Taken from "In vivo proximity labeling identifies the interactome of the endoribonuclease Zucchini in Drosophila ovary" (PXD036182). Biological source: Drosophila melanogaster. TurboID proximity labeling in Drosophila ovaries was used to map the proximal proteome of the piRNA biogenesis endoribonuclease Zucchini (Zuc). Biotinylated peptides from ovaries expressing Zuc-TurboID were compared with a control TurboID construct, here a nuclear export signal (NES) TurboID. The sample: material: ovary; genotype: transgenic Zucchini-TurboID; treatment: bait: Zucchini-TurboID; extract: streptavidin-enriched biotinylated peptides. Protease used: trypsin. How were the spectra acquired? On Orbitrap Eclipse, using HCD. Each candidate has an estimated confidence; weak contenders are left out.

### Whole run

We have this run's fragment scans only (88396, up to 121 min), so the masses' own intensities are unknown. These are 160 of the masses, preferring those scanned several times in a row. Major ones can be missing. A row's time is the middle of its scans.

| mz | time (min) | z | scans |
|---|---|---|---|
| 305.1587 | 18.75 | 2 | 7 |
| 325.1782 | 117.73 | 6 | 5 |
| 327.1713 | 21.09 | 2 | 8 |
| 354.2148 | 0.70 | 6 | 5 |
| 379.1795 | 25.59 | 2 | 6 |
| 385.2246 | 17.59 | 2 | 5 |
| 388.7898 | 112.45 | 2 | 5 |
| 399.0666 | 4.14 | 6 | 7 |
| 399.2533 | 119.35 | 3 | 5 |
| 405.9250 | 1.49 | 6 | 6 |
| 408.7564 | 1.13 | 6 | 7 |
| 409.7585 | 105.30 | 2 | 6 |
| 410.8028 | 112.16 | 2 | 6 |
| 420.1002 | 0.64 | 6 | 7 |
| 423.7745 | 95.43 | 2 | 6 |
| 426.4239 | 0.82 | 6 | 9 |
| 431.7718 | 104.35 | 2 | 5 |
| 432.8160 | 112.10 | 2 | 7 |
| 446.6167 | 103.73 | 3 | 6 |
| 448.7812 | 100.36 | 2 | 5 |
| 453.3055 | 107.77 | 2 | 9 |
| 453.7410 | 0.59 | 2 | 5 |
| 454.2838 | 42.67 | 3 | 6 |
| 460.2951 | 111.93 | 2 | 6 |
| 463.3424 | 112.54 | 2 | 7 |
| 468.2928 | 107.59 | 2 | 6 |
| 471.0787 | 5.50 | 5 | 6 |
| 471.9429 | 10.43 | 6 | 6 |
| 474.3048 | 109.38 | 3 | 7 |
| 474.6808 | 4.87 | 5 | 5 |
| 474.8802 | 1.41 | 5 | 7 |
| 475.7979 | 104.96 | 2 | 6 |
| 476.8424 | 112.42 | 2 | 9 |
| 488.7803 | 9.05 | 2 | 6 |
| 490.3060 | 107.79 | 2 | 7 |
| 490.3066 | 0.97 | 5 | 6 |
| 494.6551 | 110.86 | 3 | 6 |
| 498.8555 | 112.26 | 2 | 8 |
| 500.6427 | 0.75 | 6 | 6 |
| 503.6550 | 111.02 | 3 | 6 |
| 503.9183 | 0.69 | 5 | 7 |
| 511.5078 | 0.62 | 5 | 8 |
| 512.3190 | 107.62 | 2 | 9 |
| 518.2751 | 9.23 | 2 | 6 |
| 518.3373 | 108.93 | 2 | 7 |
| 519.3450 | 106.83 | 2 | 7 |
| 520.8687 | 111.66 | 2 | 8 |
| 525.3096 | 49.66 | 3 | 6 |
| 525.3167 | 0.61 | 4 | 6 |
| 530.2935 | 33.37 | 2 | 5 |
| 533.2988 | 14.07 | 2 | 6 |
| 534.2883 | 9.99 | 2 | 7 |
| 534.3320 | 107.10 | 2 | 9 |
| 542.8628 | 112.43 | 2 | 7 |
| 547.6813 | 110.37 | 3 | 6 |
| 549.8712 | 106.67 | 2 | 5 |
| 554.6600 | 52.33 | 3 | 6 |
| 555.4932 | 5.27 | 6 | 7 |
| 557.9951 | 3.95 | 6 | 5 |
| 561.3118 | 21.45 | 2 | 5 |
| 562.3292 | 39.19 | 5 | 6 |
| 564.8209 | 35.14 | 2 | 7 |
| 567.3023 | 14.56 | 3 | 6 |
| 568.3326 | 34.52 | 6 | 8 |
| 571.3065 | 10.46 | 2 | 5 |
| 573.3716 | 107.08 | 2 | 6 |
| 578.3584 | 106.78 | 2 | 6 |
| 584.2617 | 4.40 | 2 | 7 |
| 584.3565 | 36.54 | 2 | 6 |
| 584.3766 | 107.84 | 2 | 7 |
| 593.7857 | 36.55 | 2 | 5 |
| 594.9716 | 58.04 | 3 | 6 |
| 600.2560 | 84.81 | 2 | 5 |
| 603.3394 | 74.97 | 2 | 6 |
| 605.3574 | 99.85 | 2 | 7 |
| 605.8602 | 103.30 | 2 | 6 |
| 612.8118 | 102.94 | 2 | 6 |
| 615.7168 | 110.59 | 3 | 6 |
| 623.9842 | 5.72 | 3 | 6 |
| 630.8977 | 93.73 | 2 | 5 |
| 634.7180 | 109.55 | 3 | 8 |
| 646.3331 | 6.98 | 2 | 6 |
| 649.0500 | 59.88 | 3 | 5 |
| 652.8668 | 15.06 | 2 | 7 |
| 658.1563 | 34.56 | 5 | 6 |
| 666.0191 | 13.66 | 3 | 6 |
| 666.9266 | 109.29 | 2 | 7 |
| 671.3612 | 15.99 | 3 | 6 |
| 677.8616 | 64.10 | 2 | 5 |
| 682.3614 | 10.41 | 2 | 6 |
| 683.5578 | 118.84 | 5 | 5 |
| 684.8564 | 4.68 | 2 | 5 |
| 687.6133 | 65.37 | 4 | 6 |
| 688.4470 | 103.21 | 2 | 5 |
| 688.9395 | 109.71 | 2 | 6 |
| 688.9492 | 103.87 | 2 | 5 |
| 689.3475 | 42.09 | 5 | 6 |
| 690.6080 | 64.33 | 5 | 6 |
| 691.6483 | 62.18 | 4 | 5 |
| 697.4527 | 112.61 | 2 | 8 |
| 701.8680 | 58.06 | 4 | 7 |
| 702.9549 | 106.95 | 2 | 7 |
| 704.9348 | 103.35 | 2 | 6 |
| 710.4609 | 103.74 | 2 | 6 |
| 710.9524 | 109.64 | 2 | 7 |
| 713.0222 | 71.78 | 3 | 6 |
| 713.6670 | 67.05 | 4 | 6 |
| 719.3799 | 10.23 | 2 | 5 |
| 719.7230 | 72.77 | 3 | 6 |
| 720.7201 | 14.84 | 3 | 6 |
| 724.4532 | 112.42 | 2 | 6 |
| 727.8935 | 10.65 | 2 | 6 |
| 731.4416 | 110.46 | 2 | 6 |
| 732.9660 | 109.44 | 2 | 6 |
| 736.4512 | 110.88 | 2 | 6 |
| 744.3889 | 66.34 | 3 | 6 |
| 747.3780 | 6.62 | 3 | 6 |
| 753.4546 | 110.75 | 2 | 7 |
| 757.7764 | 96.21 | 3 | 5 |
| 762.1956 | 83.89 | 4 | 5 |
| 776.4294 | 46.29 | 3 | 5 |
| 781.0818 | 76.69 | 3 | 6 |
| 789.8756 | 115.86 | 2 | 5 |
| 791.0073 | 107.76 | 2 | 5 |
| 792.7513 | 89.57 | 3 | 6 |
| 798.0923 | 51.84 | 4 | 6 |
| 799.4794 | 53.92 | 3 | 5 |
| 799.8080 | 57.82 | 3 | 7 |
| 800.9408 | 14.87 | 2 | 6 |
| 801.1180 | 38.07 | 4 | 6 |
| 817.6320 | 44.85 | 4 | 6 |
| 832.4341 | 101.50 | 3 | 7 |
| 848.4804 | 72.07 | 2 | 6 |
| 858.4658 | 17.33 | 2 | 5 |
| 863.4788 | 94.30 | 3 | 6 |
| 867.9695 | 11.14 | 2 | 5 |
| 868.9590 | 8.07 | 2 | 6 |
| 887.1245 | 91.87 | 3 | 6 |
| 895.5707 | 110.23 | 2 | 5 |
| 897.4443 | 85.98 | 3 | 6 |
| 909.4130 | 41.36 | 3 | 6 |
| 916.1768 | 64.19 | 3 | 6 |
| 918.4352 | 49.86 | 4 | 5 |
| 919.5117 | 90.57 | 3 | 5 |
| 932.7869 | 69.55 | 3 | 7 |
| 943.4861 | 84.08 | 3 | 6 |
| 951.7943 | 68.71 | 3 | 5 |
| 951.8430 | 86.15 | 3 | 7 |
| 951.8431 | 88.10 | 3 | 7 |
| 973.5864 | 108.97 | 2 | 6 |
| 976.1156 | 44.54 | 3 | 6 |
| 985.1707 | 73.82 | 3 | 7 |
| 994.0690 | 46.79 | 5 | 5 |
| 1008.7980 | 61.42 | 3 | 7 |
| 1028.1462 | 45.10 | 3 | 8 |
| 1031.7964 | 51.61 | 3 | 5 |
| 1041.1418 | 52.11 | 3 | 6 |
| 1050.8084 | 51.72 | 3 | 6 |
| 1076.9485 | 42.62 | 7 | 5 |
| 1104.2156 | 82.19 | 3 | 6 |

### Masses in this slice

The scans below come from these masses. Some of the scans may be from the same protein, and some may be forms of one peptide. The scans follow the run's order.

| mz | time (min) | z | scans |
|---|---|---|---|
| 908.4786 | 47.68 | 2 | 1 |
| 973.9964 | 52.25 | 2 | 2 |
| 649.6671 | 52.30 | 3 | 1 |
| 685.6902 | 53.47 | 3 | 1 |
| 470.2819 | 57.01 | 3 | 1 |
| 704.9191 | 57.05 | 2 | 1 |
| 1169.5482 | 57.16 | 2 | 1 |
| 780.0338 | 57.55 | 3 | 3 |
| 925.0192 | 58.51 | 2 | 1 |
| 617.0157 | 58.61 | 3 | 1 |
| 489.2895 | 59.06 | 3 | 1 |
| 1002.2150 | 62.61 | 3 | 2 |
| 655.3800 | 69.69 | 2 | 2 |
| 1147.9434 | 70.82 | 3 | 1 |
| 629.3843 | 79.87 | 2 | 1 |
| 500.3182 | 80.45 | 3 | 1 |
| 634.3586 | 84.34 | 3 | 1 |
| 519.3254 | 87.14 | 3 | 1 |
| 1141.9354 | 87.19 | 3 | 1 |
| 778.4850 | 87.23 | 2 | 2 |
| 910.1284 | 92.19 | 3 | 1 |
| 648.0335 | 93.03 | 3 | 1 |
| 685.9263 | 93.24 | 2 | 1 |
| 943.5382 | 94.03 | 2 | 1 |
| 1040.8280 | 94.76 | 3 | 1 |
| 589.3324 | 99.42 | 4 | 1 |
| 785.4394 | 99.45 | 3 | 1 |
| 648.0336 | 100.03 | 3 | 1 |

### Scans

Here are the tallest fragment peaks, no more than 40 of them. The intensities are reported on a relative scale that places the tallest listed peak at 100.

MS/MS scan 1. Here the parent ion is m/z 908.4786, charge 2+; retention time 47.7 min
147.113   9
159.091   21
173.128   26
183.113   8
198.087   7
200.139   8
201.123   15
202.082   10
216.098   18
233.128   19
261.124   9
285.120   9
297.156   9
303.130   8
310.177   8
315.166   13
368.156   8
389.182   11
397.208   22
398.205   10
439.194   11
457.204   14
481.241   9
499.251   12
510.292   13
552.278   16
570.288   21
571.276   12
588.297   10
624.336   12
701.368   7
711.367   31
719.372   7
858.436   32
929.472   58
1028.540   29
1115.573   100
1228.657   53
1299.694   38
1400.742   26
Top candidate: LSNTTAISVAFSNLSYK - high
Ions assigned: 147.11 is y1; 310.18 is y2; 397.21 is y3; 510.29 is y4; 624.34 is y5; 711.37 is y6; 858.44 is y7; 929.47 is y8; 1028.54 is y9; 1115.57 is y10; 1228.66 is y11; 1299.69 is y12; 1400.74 is y13; 201.12 is b2; 315.17 is b3; 588.30 is b6; 183.11 is b2-H2O; 297.16 is b3-H2O; 398.21 is b4-H2O; 499.25 is b5-H2O; 570.29 is b6-H2O; 571.28 is b6-NH3; 173.13 is a2; 198.09 is internal NT-H2O; 202.08 is internal SN; 216.10 is internal NT; 285.12 is internal SNT-H2O; 303.13 is internal SNT

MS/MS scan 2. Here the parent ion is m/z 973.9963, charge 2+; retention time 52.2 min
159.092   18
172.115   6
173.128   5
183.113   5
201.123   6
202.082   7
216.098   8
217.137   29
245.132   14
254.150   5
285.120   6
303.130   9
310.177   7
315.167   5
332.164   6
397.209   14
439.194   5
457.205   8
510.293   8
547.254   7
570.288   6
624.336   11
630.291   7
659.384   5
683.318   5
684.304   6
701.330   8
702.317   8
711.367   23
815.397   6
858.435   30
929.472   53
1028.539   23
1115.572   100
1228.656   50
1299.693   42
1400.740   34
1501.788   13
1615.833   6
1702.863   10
Compared with scan 1, this peptide measures about 131.04 Da heavier. Recurring here: scan 1's y6, y7, y8, y9, y10, y11, y12 and y13. Shifted by that mass: scan 1's b2 to 332.16 (b3 here).
Top candidate: MLSNTTAISVAFSNLSYK - high
Ions assigned: 310.18 is y2; 397.21 is y3; 510.29 is y4; 624.34 is y5; 711.37 is y6; 858.44 is y7; 929.47 is y8; 1028.54 is y9; 1115.57 is y10; 1228.66 is y11; 1299.69 is y12; 1400.74 is y13; 1501.79 is y14; 1615.83 is y15; 1702.86 is y16; 245.13 is b2; 332.16 is b3; 547.25 is b5; 630.29 is b6-H2O; 701.33 is b7-H2O; 702.32 is b7-NH3; 815.40 is b8-NH3; 217.14 is a2; 173.13 is internal LS-CO; 183.11 is internal LS-H2O; 201.12 is internal LS; 202.08 is internal SN; 216.10 is internal NT; 285.12 is internal SNT-H2O; 303.13 is internal SNT; 315.17 is internal LSN

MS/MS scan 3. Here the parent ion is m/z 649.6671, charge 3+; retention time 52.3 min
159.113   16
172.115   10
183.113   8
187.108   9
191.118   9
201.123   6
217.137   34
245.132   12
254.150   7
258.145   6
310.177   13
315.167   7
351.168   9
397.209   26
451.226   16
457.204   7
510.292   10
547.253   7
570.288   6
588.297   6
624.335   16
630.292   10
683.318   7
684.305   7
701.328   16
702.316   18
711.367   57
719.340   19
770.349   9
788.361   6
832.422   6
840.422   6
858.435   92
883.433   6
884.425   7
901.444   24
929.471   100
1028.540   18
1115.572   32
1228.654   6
The same neutral mass as scan 2, in a different charge state and at about the same time. Shared peaks include scan 2's y4, y5, y6, y7, y8, y9, y10 and y11.
Top candidate: MLSNTTAISVAFSNLSYK - high
Ions assigned: 310.18 is y2; 397.21 is y3; 510.29 is y4; 624.34 is y5; 711.37 is y6; 858.44 is y7; 929.47 is y8; 1028.54 is y9; 1115.57 is y10; 1228.65 is y11; 245.13 is b2; 547.25 is b5; 719.34 is b7; 832.42 is b8; 840.42 is y7-H2O; 630.29 is b6-H2O; 701.33 is b7-H2O; 702.32 is b7-NH3; 901.44 is b9-H2O; 217.14 is a2; 159.11 is internal SV-CO; 183.11 is internal LS-H2O; 187.11 is internal SV; 201.12 is internal LS; 258.15 is internal SVA; 315.17 is internal LSN

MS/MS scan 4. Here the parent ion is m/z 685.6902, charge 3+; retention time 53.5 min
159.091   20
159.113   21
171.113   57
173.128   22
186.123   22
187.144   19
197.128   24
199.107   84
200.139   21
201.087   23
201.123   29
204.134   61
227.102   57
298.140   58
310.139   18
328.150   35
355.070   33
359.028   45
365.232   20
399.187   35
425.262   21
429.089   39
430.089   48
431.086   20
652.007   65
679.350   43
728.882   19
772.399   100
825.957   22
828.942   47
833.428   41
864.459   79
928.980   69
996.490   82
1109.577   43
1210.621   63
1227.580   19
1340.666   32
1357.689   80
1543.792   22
Top candidate: TPEAISVFTLYC[Carbamidomethyl]REALGK - high
Ions assigned: 204.13 is y2; 159.11 is y3++; 833.43 is y7; 996.49 is y8; 1109.58 is y9; 1210.62 is y10; 1357.69 is y11; 679.35 is y11++; 728.88 is y12++; 1543.79 is y13; 772.40 is y13++; 828.94 is y14++; 864.46 is y15++; 928.98 is y16++; 652.01 is y17+++; 199.11 is b2; 328.15 is b3; 399.19 is b4; 186.12 is y2-H2O; 1340.67 is y11-NH3; 310.14 is b3-H2O; 171.11 is a2; 173.13 is internal IS-CO; 201.09 is internal EA; 201.12 is internal IS; 227.10 is internal PE; 298.14 is internal PEA

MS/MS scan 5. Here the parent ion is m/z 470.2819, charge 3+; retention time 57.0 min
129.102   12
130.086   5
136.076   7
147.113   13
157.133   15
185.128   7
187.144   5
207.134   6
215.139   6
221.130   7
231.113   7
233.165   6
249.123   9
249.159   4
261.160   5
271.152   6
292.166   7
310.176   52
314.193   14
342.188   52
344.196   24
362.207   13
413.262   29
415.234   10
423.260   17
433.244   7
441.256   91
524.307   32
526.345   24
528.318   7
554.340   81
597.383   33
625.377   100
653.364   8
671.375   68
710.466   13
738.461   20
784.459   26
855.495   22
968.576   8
Top candidate: RNAVLAIFTIYK - high
Ions assigned: 147.11 is y1; 310.18 is y2; 423.26 is y3; 524.31 is y4; 671.38 is y5; 784.46 is y6; 855.50 is y7; 968.58 is y8; 271.15 is b2; 342.19 is b3; 441.26 is b4; 221.13 is b4++; 554.34 is b5; 625.38 is b6; 738.46 is b7; 129.10 is y1-H2O; 130.09 is y1-NH3; 292.17 is y2-H2O; 653.36 is y5-H2O; 314.19 is a3; 413.26 is a4; 526.35 is a5; 597.38 is a6; 710.47 is a7; 157.13 is internal LA-CO; 185.13 is internal LA; 187.14 is internal TI-CO; 215.14 is internal TI; 231.11 is internal FT-H2O; 233.17 is internal IF-CO; 249.12 is internal FT; 261.16 is internal IF; 344.20 is internal IFT-H2O; 362.21 is internal IFT; 433.24 is internal AIFT; 136.08 is imm. Y

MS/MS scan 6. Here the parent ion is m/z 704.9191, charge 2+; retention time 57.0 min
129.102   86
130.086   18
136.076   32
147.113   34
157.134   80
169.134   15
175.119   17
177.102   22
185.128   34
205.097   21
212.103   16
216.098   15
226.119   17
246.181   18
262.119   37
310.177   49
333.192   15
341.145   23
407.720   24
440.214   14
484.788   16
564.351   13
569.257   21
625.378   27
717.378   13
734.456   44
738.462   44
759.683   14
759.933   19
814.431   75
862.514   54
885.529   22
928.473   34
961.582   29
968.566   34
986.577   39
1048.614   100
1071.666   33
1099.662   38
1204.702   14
The same neutral mass as scan 5, at another charge and at about the same time. The peaks in common include that scan's b6, b7, y1 and y2.
Top candidate: RNAVLAIFTIYK - high
Ions assigned: 147.11 is y1; 310.18 is y2; 625.38 is b6; 738.46 is b7; 885.53 is b8; 986.58 is b9; 1099.66 is b10; 129.10 is y1-H2O; 130.09 is y1-NH3; 1071.67 is a10; 136.08 is imm. Y
Likely co-fragmented peptide: GFGVSVQGIIIYR, 2+, precursor 704.90. Ions: 175.12 is y1; 205.10 is b2; 262.12 is b3; 564.35 is y4; 734.46 is y6; 862.51 is y7; 961.58 is y8; 1048.61 is y9; 1204.70 is y11

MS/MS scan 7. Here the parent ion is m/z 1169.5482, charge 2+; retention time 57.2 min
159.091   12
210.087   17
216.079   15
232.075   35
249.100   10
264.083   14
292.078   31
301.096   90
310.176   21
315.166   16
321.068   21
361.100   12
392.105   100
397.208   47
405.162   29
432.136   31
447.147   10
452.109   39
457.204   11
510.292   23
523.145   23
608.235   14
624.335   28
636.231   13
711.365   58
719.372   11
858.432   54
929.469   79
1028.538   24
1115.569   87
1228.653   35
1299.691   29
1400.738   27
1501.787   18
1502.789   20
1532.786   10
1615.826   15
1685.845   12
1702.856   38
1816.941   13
Relative to scan 3, the neutral mass is about 391.10 Da heavier. Recurring here: that scan's y4, y5, y6, y7, y8, y9, y10 and y11. Shifted by that mass: that scan's b2 to 636.23 (b5 here).
Top candidate: AC[Carbamidomethyl]C[Carbamidomethyl]MLSNTTAISVAFSNLSYK - high
Ions assigned: 310.18 is y2; 397.21 is y3; 510.29 is y4; 624.34 is y5; 711.37 is y6; 858.43 is y7; 929.47 is y8; 1028.54 is y9; 1115.57 is y10; 1228.65 is y11; 1299.69 is y12; 1400.74 is y13; 1501.79 is y14; 1615.83 is y15; 1702.86 is y16; 232.08 is b2; 392.11 is b3; 523.15 is b4; 636.23 is b5; 1685.85 is y16-NH3; 608.24 is a5; 264.08 is internal C[Carbamidomethyl]M-CO; 292.08 is internal C[Carbamidomethyl]M; 315.17 is internal LSN; 321.07 is internal C[Carbamidomethyl]C[Carbamidomethyl]; 405.16 is internal C[Carbamidomethyl]ML; 452.11 is internal C[Carbamidomethyl]C[Carbamidomethyl]M; 1502.79 is y14 isotope

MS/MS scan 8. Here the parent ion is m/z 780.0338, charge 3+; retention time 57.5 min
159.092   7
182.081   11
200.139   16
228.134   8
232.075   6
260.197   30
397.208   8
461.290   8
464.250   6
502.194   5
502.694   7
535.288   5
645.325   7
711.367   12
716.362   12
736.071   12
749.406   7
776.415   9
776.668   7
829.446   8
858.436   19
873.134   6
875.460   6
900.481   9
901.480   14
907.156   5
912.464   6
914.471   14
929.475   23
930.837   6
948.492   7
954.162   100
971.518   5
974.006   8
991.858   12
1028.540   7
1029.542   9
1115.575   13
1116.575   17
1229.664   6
The same neutral mass as scan 7, at another charge and at about the same time. The peaks in common include scan 7's b2, y3, y6, y7, y8, y9 and y10.
Top candidate: AC[Carbamidomethyl]C[Carbamidomethyl]MLSNTTAISVAFSNLSYK - fairly high
Ions assigned: 397.21 is y3; 711.37 is y6; 858.44 is y7; 929.48 is y8; 1028.54 is y9; 1115.58 is y10; 974.01 is y18++; 232.08 is b2; 1029.54 is y9 isotope; 1116.58 is y10 isotope

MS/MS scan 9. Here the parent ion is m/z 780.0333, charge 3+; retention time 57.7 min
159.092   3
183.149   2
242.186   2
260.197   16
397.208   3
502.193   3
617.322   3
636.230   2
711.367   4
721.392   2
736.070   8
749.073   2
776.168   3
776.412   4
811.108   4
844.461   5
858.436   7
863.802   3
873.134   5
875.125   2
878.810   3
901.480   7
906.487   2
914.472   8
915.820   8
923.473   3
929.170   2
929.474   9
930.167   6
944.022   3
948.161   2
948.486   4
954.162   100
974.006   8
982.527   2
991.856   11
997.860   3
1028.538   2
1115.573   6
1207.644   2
Same precursor as scan 8 and at about the same time. The peaks in common include that scan's y3, y6, y7, y8, y9, y10 and y18++.
Top candidate: AC[Carbamidomethyl]C[Carbamidomethyl]MLSNTTAISVAFSNLSYK - fairly high
Ions assigned: 397.21 is y3; 711.37 is y6; 858.44 is y7; 929.47 is y8; 1028.54 is y9; 1115.57 is y10; 974.01 is y18++; 636.23 is b5

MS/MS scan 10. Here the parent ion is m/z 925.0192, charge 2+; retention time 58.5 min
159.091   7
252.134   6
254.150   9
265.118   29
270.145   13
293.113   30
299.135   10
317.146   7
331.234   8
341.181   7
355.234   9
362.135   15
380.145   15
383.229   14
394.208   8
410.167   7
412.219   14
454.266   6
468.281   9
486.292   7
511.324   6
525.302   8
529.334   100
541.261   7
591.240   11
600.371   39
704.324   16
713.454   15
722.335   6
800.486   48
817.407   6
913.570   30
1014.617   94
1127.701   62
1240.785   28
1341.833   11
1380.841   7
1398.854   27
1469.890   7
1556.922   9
Top candidate: YESAGTLITLSLAPTAIK - high
Ions assigned: 331.23 is y3; 529.33 is y5; 600.37 is y6; 713.45 is y7; 800.49 is y8; 913.57 is y9; 1014.62 is y10; 1127.70 is y11; 1240.79 is y12; 1341.83 is y13; 1398.85 is y14; 1469.89 is y15; 1556.92 is y16; 293.11 is b2; 380.15 is b3; 722.34 is b7; 511.32 is y5-H2O; 1380.84 is y14-H2O; 362.14 is b3-H2O; 591.24 is b6-H2O; 704.32 is b7-H2O; 817.41 is b8-H2O; 265.12 is a2; 252.13 is internal APT-H2O; 270.15 is internal APT; 317.15 is internal SAGT; 341.18 is internal APTA; 383.23 is internal LAPT

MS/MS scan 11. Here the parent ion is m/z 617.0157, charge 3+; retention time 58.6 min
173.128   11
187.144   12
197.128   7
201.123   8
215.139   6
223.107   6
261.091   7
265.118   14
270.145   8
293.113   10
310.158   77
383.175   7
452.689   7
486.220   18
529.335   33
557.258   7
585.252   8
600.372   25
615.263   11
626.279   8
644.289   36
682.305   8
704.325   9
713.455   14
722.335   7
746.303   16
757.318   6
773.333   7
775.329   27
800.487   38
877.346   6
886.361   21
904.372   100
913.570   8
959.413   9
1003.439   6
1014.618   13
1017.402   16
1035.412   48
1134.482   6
The same neutral mass as scan 10, in a different charge state and at about the same time. Shared peaks include that scan's b2, b7, y5, y6, y7, y8, y9 and y10.
Top candidate: YESAGTLITLSLAPTAIK - fairly high
Ions assigned: 529.34 is y5; 600.37 is y6; 713.46 is y7; 800.49 is y8; 913.57 is y9; 1014.62 is y10; 293.11 is b2; 722.34 is b7; 704.33 is b7-H2O; 265.12 is a2; 270.15 is internal APT

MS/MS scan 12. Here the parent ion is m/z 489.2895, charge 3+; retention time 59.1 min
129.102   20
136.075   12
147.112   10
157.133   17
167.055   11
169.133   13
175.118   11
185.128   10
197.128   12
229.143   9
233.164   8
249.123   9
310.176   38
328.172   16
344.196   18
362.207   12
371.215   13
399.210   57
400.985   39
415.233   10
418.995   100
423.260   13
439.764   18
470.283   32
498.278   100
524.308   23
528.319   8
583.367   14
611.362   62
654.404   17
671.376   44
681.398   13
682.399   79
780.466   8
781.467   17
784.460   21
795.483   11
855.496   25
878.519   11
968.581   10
Relative to scan 5, this peptide measures about 57.02 Da heavier. Recurring here: that scan's y1, y2, y3, y4, y5, y6, y7 and y8. Moved by the same mass: that scan's b2 to 328.17, b3 to 399.21, b4 to 498.28, b5 to 611.36, b6 to 682.40.
Top candidate: [Carbamidomethyl]-RNAVLAIFTIYK - medium
Ions assigned: 147.11 is y1; 310.18 is y2; 423.26 is y3; 524.31 is y4; 671.38 is y5; 784.46 is y6; 855.50 is y7; 968.58 is y8; 328.17 is b2; 399.21 is b3; 498.28 is b4; 611.36 is b5; 682.40 is b6; 795.48 is b7; 129.10 is y1-H2O; 371.22 is a3; 470.28 is a4; 583.37 is a5; 654.40 is a6; 157.13 is internal LA-CO; 185.13 is internal LA; 249.12 is internal FT; 344.20 is internal IFT-H2O; 362.21 is internal IFT; 136.08 is imm. Y

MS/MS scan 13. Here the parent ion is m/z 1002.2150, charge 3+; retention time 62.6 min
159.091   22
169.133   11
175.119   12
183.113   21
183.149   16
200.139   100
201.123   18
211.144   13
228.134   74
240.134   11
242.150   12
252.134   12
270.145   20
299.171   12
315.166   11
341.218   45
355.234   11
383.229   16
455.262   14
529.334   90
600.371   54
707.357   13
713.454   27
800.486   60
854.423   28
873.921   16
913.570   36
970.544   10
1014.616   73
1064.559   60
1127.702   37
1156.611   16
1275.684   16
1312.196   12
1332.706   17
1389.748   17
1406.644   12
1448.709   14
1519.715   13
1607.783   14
Relative to scan 11, the neutral mass is about 1155.60 Da heavier. Shared peaks include scan 11's y5, y6, y7, y8, y9 and y10. Shifted by that mass: that scan's b2 to 1448.71 (b13 here).
Top candidate: NLLNSSSNAVRYESAGTLITLSLAPTAIK - fairly high
Ions assigned: 529.33 is y5; 600.37 is y6; 713.45 is y7; 800.49 is y8; 913.57 is y9; 1014.62 is y10; 1127.70 is y11; 1275.68 is y25++; 1332.71 is y26++; 228.13 is b2; 341.22 is b3; 455.26 is b4; 1156.61 is b11; 1448.71 is b13; 873.92 is b17-H2O++; 200.14 is a2; 183.11 is internal LS-H2O; 201.12 is internal LS; 252.13 is internal APT-H2O; 270.15 is internal APT; 315.17 is internal LNS; 383.23 is internal LAPT

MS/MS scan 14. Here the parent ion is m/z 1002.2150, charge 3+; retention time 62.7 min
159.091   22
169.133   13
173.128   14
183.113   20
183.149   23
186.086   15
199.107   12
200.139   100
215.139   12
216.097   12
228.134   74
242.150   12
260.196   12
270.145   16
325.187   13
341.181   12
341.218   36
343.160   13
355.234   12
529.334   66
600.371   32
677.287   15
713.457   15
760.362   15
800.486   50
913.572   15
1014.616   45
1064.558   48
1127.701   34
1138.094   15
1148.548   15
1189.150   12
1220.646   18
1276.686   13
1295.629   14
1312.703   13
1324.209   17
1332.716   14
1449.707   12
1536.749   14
The same precursor as scan 13 and at about the same time. Recurring here: scan 13's y5, y6, y7, y8, y9, y10, y11 and y26++.
Top candidate: NLLNSSSNAVRYESAGTLITLSLAPTAIK - fairly high
Ions assigned: 260.20 is y2; 529.33 is y5; 600.37 is y6; 713.46 is y7; 800.49 is y8; 913.57 is y9; 1014.62 is y10; 1127.70 is y11; 1332.72 is y26++; 228.13 is b2; 341.22 is b3; 1324.21 is y26-NH3++; 200.14 is a2; 186.09 is internal NA; 199.11 is internal PT; 215.14 is internal TL; 216.10 is internal SAG; 270.15 is internal APT; 341.18 is internal APTA

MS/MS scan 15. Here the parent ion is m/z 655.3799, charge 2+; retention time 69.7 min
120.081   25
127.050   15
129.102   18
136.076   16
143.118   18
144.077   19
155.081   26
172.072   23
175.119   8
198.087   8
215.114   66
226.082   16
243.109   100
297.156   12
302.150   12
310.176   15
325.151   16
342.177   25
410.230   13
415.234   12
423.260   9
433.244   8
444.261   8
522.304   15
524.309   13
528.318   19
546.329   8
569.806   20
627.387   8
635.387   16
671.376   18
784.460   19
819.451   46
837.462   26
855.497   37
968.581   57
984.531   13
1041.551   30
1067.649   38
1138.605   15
Relative to scan 5, the neutral mass is about 99.08 Da lighter. Shared peaks include scan 5's y2, y3, y4, y5, y6, y7 and y8. Moved by the same mass: scan 5's b2 to 172.07 (b1 here), b3 to 243.11 (b2 here), b4 to 342.18 (b3 here).
Top candidate: [Carbamidomethyl]-NAVLAIFTIYK - medium
Ions assigned: 310.18 is y2; 423.26 is y3; 524.31 is y4; 671.38 is y5; 784.46 is y6; 855.50 is y7; 968.58 is y8; 1067.65 is y9; 172.07 is b1; 243.11 is b2; 342.18 is b3; 129.10 is y1-H2O; 226.08 is b2-NH3; 325.15 is b3-NH3; 144.08 is a1; 215.11 is a2; 433.24 is internal AIFT; 120.08 is imm. F; 136.08 is imm. Y

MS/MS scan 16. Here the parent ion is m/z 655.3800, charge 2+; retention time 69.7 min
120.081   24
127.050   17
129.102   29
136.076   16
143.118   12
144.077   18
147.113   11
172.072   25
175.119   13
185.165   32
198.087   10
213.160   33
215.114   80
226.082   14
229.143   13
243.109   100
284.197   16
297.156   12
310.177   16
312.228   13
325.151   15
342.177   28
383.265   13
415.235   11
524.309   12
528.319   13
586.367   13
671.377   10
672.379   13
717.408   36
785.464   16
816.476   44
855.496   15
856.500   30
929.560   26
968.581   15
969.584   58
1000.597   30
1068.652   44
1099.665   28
Against scan 5, this peptide measures about 99.08 Da lighter. Shared peaks include that scan's y1, y2, y4, y5, y7 and y8. Shifted by that mass: scan 5's b2 to 172.07 (b1 here), b3 to 243.11 (b2 here), b4 to 342.18 (b3 here).
Top candidate: [Carbamidomethyl]-NAVLAIFTIYK - medium
Ions assigned: 147.11 is y1; 310.18 is y2; 524.31 is y4; 671.38 is y5; 855.50 is y7; 968.58 is y8; 172.07 is b1; 243.11 is b2; 342.18 is b3; 129.10 is y1-H2O; 226.08 is b2-NH3; 325.15 is b3-NH3; 144.08 is a1; 215.11 is a2; 185.17 is internal VL-CO; 213.16 is internal VL; 284.20 is internal AVL; 120.08 is imm. F; 136.08 is imm. Y

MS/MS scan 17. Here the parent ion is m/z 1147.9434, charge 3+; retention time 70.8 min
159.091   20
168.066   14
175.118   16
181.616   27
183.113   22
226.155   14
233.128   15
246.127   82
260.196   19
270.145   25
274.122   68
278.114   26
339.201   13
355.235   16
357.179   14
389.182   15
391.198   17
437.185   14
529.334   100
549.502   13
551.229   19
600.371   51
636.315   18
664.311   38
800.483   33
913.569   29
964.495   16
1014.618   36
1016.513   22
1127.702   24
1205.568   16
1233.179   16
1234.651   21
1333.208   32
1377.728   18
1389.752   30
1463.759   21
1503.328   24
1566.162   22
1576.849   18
Top candidate: C[Carbamidomethyl]IYNLLNSSSNAVRYESAGTLITLSLAPTAIK via the M+1 peak - low; or C[Carbamidomethyl]IYNLLN[Deamidated]SSSNAVRYESAGTLITLSLAPTAIK - very low; or C[Carbamidomethyl]IYNLLNSSSN[Deamidated]AVRYESAGTLITLSLAPTAIK - very low
Deamidation and a 13C precursor both add about 1 Da.
Ions assigned, assuming the first: 260.20 is y2; 529.33 is y5; 600.37 is y6; 800.48 is y8; 913.57 is y9; 1014.62 is y10; 1127.70 is y11; 274.12 is b2; 437.19 is b3; 551.23 is b4; 664.31 is b5; 246.13 is a2; 636.32 is a5; 270.15 is internal APT; 278.11 is internal YN; 391.20 is internal IYN

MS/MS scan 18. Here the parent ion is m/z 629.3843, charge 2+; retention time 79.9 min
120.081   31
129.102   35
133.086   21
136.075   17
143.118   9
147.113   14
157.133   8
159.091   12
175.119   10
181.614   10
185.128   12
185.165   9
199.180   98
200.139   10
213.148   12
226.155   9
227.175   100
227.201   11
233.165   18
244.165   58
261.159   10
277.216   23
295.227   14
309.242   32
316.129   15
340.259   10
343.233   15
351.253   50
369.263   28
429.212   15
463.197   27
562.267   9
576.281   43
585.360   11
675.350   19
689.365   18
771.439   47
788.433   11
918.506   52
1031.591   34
Top candidate: LLIFWEIVPK - high
Ions assigned: 147.11 is y1; 244.17 is y2; 343.23 is y3; 585.36 is y5; 771.44 is y6; 918.51 is y7; 1031.59 is y8; 227.18 is b2; 340.26 is b3; 129.10 is y1-H2O; 226.16 is y2-H2O; 199.18 is a2; 233.17 is internal IF-CO; 261.16 is internal IF; 316.13 is internal WE; 429.21 is internal WEI; 463.20 is internal FWE; 576.28 is internal IFWE; 120.08 is imm. F; 159.09 is imm. W

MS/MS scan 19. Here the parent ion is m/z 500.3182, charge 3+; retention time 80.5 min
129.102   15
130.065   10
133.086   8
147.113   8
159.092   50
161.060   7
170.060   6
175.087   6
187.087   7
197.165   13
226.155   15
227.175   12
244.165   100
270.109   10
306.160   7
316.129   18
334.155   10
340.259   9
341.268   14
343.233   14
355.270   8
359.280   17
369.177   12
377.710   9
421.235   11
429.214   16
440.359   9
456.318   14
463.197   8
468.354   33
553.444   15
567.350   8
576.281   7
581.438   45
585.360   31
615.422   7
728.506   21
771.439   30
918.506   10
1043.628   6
Against scan 18, this peptide measures about 241.18 Da heavier. Recurring here: scan 18's y1, y2, y3, y5, y6 and y7. Shifted by that mass: scan 18's b2 to 468.35 (b4 here), b3 to 581.44 (b5 here).
Top candidate: KLLLIFWEIVPK - high
Ions assigned: 147.11 is y1; 244.17 is y2; 343.23 is y3; 456.32 is y4; 585.36 is y5; 771.44 is y6; 918.51 is y7; 355.27 is b3; 468.35 is b4; 581.44 is b5; 728.51 is b6; 1043.63 is b8; 129.10 is y1-H2O; 226.16 is y2-H2O; 567.35 is y5-H2O; 377.71 is y6-NH3++; 440.36 is a4; 553.44 is a5; 227.18 is internal LL; 306.16 is internal FW-CO; 316.13 is internal WE; 334.16 is internal FW; 340.26 is internal LLL; 429.21 is internal WEI; 463.20 is internal FWE; 576.28 is internal IFWE; 159.09 is imm. W

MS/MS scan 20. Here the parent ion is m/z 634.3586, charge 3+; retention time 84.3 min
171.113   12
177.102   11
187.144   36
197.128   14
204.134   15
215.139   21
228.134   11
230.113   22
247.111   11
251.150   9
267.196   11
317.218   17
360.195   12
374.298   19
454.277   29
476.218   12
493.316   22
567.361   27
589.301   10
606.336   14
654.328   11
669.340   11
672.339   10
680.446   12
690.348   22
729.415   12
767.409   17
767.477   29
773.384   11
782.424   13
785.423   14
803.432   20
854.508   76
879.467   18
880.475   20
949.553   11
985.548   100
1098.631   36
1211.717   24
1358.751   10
Top candidate: LTTQVM[Oxidation]LIMSSILHLGK - high
Ions assigned: 204.13 is y2; 317.22 is y3; 454.28 is y4; 567.36 is y5; 680.45 is y6; 767.48 is y7; 854.51 is y8; 985.55 is y9; 1098.63 is y10; 1211.72 is y11; 1358.75 is y12; 729.42 is y13++; 215.14 is b2; 690.35 is b6; 803.43 is b7; 197.13 is b2-H2O; 672.34 is b6-H2O; 785.42 is b7-H2O; 187.14 is a2; 171.11 is internal LG; 228.13 is internal QV; 230.11 is internal TQ; 247.11 is internal VM[Oxidation]; 251.15 is internal LH; 360.20 is internal VM[Oxidation]L; 476.22 is internal TQVM[Oxidation]

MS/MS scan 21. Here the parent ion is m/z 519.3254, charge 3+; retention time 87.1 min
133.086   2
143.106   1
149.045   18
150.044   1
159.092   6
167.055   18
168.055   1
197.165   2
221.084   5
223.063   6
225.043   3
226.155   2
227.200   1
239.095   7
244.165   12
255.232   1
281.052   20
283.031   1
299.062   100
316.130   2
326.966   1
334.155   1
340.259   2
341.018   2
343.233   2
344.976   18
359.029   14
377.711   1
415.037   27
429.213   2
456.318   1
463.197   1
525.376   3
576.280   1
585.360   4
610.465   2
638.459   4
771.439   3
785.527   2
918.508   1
Top candidate: [Carbamidomethyl]-KLLLIFWEIVPK - very low; or K[Carbamidomethyl]LLLIFWEIVPK - very low
Localization is not certain.
Ions assigned, assuming the first: 244.17 is y2; 343.23 is y3; 456.32 is y4; 585.36 is y5; 771.44 is y6; 918.51 is y7; 525.38 is b4; 638.46 is b5; 785.53 is b6; 226.16 is y2-H2O; 377.71 is y6-NH3++; 610.47 is a5; 159.09 is imm. W

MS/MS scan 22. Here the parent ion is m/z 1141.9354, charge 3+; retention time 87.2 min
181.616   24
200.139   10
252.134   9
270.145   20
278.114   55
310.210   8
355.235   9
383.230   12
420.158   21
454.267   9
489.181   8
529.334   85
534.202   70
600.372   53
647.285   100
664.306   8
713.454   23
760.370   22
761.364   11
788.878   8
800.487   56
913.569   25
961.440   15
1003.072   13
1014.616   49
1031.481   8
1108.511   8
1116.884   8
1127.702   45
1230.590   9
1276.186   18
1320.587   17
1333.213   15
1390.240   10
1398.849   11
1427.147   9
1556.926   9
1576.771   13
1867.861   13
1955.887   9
Relative to scan 13, this peptide measures about 419.16 Da heavier. The peaks in common include scan 13's y5, y6, y7, y8, y9, y10 and y11. Moved by the same mass: scan 13's b2 to 647.29 (b5 here), b3 to 760.37 (b6 here), b13 to 1867.86 (b16 here).
Top candidate: C[Pyro-carbamidomethyl]IYNLLNSSSNAVRYESAGTLITLSLAPTAIK - medium
Ions assigned: 529.33 is y5; 600.37 is y6; 713.45 is y7; 800.49 is y8; 913.57 is y9; 1014.62 is y10; 1127.70 is y11; 1398.85 is y14; 1556.93 is y16; 1003.07 is y19++; 420.16 is b3; 534.20 is b4; 647.29 is b5; 760.37 is b6; 961.44 is b8; 1320.59 is b12; 1867.86 is b16; 252.13 is internal APT-H2O; 270.15 is internal APT; 278.11 is internal YN; 383.23 is internal LAPT

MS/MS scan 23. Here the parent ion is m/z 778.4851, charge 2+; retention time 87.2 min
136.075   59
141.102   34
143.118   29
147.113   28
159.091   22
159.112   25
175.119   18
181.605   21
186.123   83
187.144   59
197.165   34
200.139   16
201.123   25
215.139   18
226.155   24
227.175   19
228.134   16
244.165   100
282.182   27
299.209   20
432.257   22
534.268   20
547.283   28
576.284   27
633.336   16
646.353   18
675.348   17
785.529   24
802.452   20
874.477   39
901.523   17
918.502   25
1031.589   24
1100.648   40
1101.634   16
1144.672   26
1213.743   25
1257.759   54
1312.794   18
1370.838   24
Against scan 19, this peptide measures about 57.02 Da heavier. Shared peaks include scan 19's y1, y2 and y7. Shifted by that mass: that scan's b6 to 785.53, b8 to 1100.65.
Top candidate: K[Carbamidomethyl]LLLIFWEIVPK - medium; or [Carbamidomethyl]-KLLLIFWEIVPK - very low
Localization is not certain.
Ions assigned, assuming the first: 147.11 is y1; 244.17 is y2; 918.50 is y7; 1031.59 is y8; 1144.67 is y9; 1257.76 is y10; 1370.84 is y11; 299.21 is b2; 785.53 is b6; 1100.65 is b8; 1213.74 is b9; 1312.79 is b10; 226.16 is y2-H2O; 282.18 is b2-NH3; 576.28 is internal IFWE; 159.09 is imm. W

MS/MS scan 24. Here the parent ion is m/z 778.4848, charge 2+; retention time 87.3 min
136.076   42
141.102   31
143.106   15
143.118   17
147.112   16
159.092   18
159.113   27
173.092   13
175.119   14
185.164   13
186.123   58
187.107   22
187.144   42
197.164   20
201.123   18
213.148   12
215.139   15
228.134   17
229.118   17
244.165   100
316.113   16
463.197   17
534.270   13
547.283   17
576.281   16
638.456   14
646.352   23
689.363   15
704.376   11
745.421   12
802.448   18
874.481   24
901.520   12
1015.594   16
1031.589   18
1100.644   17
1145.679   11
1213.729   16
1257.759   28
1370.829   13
Against scan 19, this peptide measures about 57.02 Da heavier. Recurring here: that scan's y1 and y2. Moved by the same mass: scan 19's b5 to 638.46, b8 to 1100.64.
Top candidate: K[Carbamidomethyl]LLLIFWEIVPK - medium; or [Carbamidomethyl]-KLLLIFWEIVPK - very low
Localization is not certain.
Ions assigned, assuming the first: 147.11 is y1; 244.17 is y2; 1031.59 is y8; 1257.76 is y10; 1370.83 is y11; 638.46 is b5; 1100.64 is b8; 1213.73 is b9; 463.20 is internal FWE; 576.28 is internal IFWE; 159.09 is imm. W

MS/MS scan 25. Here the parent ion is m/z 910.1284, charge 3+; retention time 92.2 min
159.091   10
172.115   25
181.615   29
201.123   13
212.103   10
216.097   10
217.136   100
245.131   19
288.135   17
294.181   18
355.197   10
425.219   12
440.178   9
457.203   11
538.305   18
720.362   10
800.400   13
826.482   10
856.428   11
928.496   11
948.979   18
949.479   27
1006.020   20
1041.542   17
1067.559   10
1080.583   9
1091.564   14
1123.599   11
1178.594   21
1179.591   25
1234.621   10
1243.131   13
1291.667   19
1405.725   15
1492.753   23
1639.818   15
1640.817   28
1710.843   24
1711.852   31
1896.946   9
Compared with scan 3, the neutral mass is about 781.38 Da heavier. Shared peaks include scan 3's b2. Shifted by that mass: that scan's y2 to 1091.56 (y8 here), y3 to 1178.59 (y9 here), y4 to 1291.67 (y10 here), y5 to 1405.73 (y11 here), y6 to 1492.75 (y12 here).
Top candidate: MLSNTTAISVAFSNLSYKFDLMFK - high
Ions assigned: 294.18 is y2; 425.22 is y3; 538.31 is y4; 800.40 is y6; 928.50 is y7; 1091.56 is y8; 1178.59 is y9; 1291.67 is y10; 1405.73 is y11; 1492.75 is y12; 1639.82 is y13; 1710.84 is y14; 1896.95 is y16; 948.98 is y16++; 245.13 is b2; 217.14 is a2; 201.12 is internal LS; 216.10 is internal NT; 949.48 is y16++ isotope; 1179.59 is y9 isotope; 1640.82 is y13 isotope; 1711.85 is y14 isotope

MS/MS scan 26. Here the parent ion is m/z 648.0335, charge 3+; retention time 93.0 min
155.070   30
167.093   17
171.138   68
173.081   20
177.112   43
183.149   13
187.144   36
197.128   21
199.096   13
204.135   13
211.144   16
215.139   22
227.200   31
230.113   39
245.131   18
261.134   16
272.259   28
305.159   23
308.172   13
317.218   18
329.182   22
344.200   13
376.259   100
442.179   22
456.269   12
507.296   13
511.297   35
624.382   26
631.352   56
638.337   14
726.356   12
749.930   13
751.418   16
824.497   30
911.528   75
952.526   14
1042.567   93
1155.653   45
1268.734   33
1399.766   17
Against scan 20, the neutral mass is about 41.02 Da heavier. The peaks in common include that scan's b2, y2 and y3. Shifted by that mass, divided by the ion's charge: that scan's y12 to 1399.77, y13++ to 749.93.
Top candidate: LTTQVMLIMSSILH[Carbamidomethyl]LGK - fairly high
Ions assigned: 204.14 is y2; 317.22 is y3; 511.30 is y4; 624.38 is y5; 824.50 is y7; 911.53 is y8; 456.27 is y8++; 1042.57 is y9; 1155.65 is y10; 1268.73 is y11; 1399.77 is y12; 749.93 is y13++; 215.14 is b2; 197.13 is b2-H2O; 187.14 is a2; 230.11 is internal TQ; 245.13 is internal ML; 308.17 is internal LH[Carbamidomethyl]; 329.18 is internal TQV; 344.20 is internal VML

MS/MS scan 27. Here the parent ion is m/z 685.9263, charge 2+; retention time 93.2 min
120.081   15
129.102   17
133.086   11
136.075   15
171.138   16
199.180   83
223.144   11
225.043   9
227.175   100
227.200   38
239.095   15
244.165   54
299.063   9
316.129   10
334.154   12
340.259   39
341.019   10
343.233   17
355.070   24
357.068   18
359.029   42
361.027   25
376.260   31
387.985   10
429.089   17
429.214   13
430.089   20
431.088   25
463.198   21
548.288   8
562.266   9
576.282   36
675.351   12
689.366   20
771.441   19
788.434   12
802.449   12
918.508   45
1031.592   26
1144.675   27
Compared with scan 18, this peptide measures about 113.08 Da heavier. Shared peaks include scan 18's b2, b3, y2, y3, y6, y7 and y8.
Top candidate: LLLIFWEIVPK - high
Ions assigned: 244.17 is y2; 343.23 is y3; 771.44 is y6; 918.51 is y7; 1031.59 is y8; 1144.68 is y9; 227.18 is b2; 340.26 is b3; 129.10 is y1-H2O; 199.18 is a2; 316.13 is internal WE; 334.15 is internal FW; 429.21 is internal WEI; 463.20 is internal FWE; 576.28 is internal IFWE; 120.08 is imm. F

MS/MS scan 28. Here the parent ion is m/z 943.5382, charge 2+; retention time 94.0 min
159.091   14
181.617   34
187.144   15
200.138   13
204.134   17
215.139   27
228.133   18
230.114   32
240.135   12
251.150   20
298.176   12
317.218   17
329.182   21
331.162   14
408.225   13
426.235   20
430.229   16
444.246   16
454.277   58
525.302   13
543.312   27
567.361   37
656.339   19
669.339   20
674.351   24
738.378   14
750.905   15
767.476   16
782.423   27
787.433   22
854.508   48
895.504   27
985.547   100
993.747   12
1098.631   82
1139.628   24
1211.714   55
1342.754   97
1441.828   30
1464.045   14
Top candidate: LTTQVMLIMSSILHLGK via the M+1 peak - high
Ions assigned: 204.13 is y2; 317.22 is y3; 454.28 is y4; 567.36 is y5; 767.48 is y7; 854.51 is y8; 985.55 is y9; 1098.63 is y10; 1211.71 is y11; 1342.75 is y12; 1441.83 is y13; 215.14 is b2; 444.25 is b4; 543.31 is b5; 674.35 is b6; 787.43 is b7; 298.18 is b3-H2O; 426.24 is b4-H2O; 525.30 is b5-H2O; 656.34 is b6-H2O; 187.14 is a2; 200.14 is internal QV-CO; 228.13 is internal QV; 230.11 is internal TQ; 251.15 is internal LH; 329.18 is internal TQV; 331.16 is internal TTQ; 430.23 is internal TTQV

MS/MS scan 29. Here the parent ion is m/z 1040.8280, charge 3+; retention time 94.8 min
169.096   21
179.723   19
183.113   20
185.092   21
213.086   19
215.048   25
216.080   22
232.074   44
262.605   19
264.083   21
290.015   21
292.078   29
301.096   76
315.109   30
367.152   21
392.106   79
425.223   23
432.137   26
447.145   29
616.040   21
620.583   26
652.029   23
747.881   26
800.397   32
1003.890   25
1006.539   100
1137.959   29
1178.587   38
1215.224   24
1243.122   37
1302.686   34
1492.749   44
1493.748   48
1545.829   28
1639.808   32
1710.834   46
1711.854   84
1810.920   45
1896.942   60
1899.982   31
Top candidate: AC[Carbamidomethyl]C[Carbamidomethyl]MLSNTTAISVAFSNLSYKFDLMFK via the M+1 peak - low; or AC[Carbamidomethyl]C[Carbamidomethyl]MLSN[Deamidated]TTAISVAFSNLSYKFDLMFK - very low
Deamidation and a 13C precursor both add about 1 Da.
Ions assigned, assuming the first: 425.22 is y3; 800.40 is y6; 1178.59 is y9; 1492.75 is y12; 1639.81 is y13; 1710.83 is y14; 1896.94 is y16; 232.07 is b2; 392.11 is b3; 1493.75 is y12 isotope

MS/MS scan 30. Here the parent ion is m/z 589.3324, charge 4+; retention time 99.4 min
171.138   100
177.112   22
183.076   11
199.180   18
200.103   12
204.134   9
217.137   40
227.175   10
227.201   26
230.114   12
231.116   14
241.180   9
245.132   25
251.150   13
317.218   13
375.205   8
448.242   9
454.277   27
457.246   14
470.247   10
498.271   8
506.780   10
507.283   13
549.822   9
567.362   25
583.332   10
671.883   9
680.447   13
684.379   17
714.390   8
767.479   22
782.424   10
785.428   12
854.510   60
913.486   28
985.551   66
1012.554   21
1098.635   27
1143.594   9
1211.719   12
Against scan 20, the neutral mass is about 453.25 Da heavier. Recurring here: scan 20's y4, y5, y6, y7, y8, y9, y10 and y11. Moved by the same mass: scan 20's b6 to 1143.59 (b10 here).
Top candidate: AQNRLTTQVMLIMSSILHLGK - high
Ions assigned: 204.13 is y2; 317.22 is y3; 454.28 is y4; 567.36 is y5; 680.45 is y6; 767.48 is y7; 854.51 is y8; 985.55 is y9; 1098.64 is y10; 549.82 is y10++; 1211.72 is y11; 671.88 is y12++; 200.10 is b2; 470.25 is b4; 583.33 is b5; 684.38 is b6; 785.43 is b7; 913.49 is b8; 457.25 is b8++; 1012.55 is b9; 506.78 is b9++; 1143.59 is b10; 183.08 is b2-NH3; 448.24 is b8-H2O++; 498.27 is b9-NH3++; 199.18 is internal LI-CO; 217.14 is internal ML-CO; 227.18 is internal LI; 230.11 is internal TQ; 231.12 is internal VM; 245.13 is internal ML; 251.15 is internal LH; 507.28 is b9++ isotope

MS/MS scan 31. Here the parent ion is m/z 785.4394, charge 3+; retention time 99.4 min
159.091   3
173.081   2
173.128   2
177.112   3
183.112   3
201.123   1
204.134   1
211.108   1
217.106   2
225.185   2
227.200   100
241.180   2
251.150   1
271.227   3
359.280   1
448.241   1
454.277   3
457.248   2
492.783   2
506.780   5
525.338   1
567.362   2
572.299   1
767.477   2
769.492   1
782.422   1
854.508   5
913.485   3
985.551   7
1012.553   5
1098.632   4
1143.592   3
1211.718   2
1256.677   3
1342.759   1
Same neutral mass as scan 30, in a different charge state and at about the same time. Recurring here: that scan's y2, y4, y5, y7, y8, y9, y10 and y11.
Top candidate: AQNRLTTQVMLIMSSILHLGK - high
Ions assigned: 204.13 is y2; 454.28 is y4; 567.36 is y5; 767.48 is y7; 854.51 is y8; 985.55 is y9; 1098.63 is y10; 1211.72 is y11; 1342.76 is y12; 913.49 is b8; 457.25 is b8++; 1012.55 is b9; 506.78 is b9++; 1143.59 is b10; 572.30 is b10++; 1256.68 is b11; 448.24 is b8-H2O++

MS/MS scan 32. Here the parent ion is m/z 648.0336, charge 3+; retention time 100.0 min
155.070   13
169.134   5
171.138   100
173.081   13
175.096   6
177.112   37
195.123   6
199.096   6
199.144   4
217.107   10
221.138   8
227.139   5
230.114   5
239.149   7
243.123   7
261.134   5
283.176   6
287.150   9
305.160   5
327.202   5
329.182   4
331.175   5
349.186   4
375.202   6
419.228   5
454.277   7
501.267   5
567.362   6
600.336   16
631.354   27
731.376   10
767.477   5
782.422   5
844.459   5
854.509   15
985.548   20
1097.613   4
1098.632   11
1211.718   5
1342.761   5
Relative to scan 20, the neutral mass is about 41.03 Da heavier. The peaks in common include scan 20's y4, y5, y7, y8, y9, y10 and y11. Shifted by that mass: that scan's b6 to 731.38, b7 to 844.46.
Top candidate: [Carbamidomethyl]-LTTQVMLIMSSILHLGK - medium
Ions assigned: 454.28 is y4; 567.36 is y5; 767.48 is y7; 854.51 is y8; 985.55 is y9; 1098.63 is y10; 1211.72 is y11; 1342.76 is y12; 501.27 is b4; 600.34 is b5; 731.38 is b6; 844.46 is b7; 329.18 is internal TQV

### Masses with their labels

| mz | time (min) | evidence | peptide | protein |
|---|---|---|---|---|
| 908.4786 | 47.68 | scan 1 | LSNTTAISVAFSNLSYK | alphaTub67C |
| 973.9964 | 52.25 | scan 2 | MLSNTTAISVAFSNLSYK | alphaTub67C |
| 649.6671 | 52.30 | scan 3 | MLSNTTAISVAFSNLSYK | alphaTub67C |
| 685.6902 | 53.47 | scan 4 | TPEAISVFTLYC[Carbamidomethyl]REALGK | betaCOP |
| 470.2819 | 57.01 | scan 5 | RNAVLAIFTIYK | betaCOP |
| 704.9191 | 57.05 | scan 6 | RNAVLAIFTIYK | betaCOP |
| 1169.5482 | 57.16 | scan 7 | AC[Carbamidomethyl]C[Carbamidomethyl]MLSNTTAISVAFSNLSYK | alphaTub67C |
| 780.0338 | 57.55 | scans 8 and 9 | AC[Carbamidomethyl]C[Carbamidomethyl]MLSNTTAISVAFSNLSYK | alphaTub67C |
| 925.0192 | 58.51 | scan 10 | YESAGTLITLSLAPTAIK | betaCOP |
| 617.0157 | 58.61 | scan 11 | YESAGTLITLSLAPTAIK | betaCOP |
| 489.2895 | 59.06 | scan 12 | [Carbamidomethyl]-RNAVLAIFTIYK (uncertain) | betaCOP, if the peptide is right |
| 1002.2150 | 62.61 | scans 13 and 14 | NLLNSSSNAVRYESAGTLITLSLAPTAIK | betaCOP |
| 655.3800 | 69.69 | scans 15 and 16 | [Carbamidomethyl]-NAVLAIFTIYK (uncertain) | betaCOP, if the peptide is right |
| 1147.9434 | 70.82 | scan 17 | C[Carbamidomethyl]IYNLLNSSSNAVRYESAGTLITLSLAPTAIK via the M+1 peak (uncertain) | betaCOP |
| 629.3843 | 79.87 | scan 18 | LLIFWEIVPK | betaCOP |
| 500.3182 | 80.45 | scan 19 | KLLLIFWEIVPK | betaCOP |
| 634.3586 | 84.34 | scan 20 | LTTQVM[Oxidation]LIMSSILHLGK | betaCOP |
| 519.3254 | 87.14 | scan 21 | [Carbamidomethyl]-KLLLIFWEIVPK (only a guess) | betaCOP, if the peptide is right |
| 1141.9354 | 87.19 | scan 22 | C[Pyro-carbamidomethyl]IYNLLNSSSNAVRYESAGTLITLSLAPTAIK (uncertain) | betaCOP, if the peptide is right |
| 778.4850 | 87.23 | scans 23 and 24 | K[Carbamidomethyl]LLLIFWEIVPK (site uncertain) | betaCOP |
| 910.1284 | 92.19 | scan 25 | MLSNTTAISVAFSNLSYKFDLMFK | alphaTub67C |
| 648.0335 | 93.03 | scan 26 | LTTQVMLIMSSILH[Carbamidomethyl]LGK | betaCOP |
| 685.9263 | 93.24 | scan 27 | LLLIFWEIVPK | betaCOP |
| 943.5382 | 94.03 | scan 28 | LTTQVMLIMSSILHLGK via the M+1 peak | betaCOP |
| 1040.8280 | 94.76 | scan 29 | AC[Carbamidomethyl]C[Carbamidomethyl]MLSNTTAISVAFSNLSYKFDLMFK via the M+1 peak (uncertain) | alphaTub67C |
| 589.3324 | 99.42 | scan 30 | AQNRLTTQVMLIMSSILHLGK | betaCOP |
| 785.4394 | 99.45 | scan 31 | AQNRLTTQVMLIMSSILHLGK | betaCOP |
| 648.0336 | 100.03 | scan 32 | [Carbamidomethyl]-LTTQVMLIMSSILHLGK (uncertain) | betaCOP, if the peptide is right |

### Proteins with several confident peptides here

- Scans 1, 2, 3, 7, 8, 9, 25 and 29: 5 peptides of Tubulin alpha-4 chain (alphaTub67C, P06606). These scans cover residues 385-411 of its 462 residues.
- Scans 4, 5, 6, 10, 11, 13, 14, 17, 18, 19, 20, 23, 24, 26, 27, 28, 30 and 31: 10 peptides of Coatomer subunit beta (betaCOP, P45437). These scans cover residues 74-85, 151-162, 246-277, 589-609 and 636-653 of its 964 residues. Scans 12, 15, 16, 21, 22 and 32 may belong here too.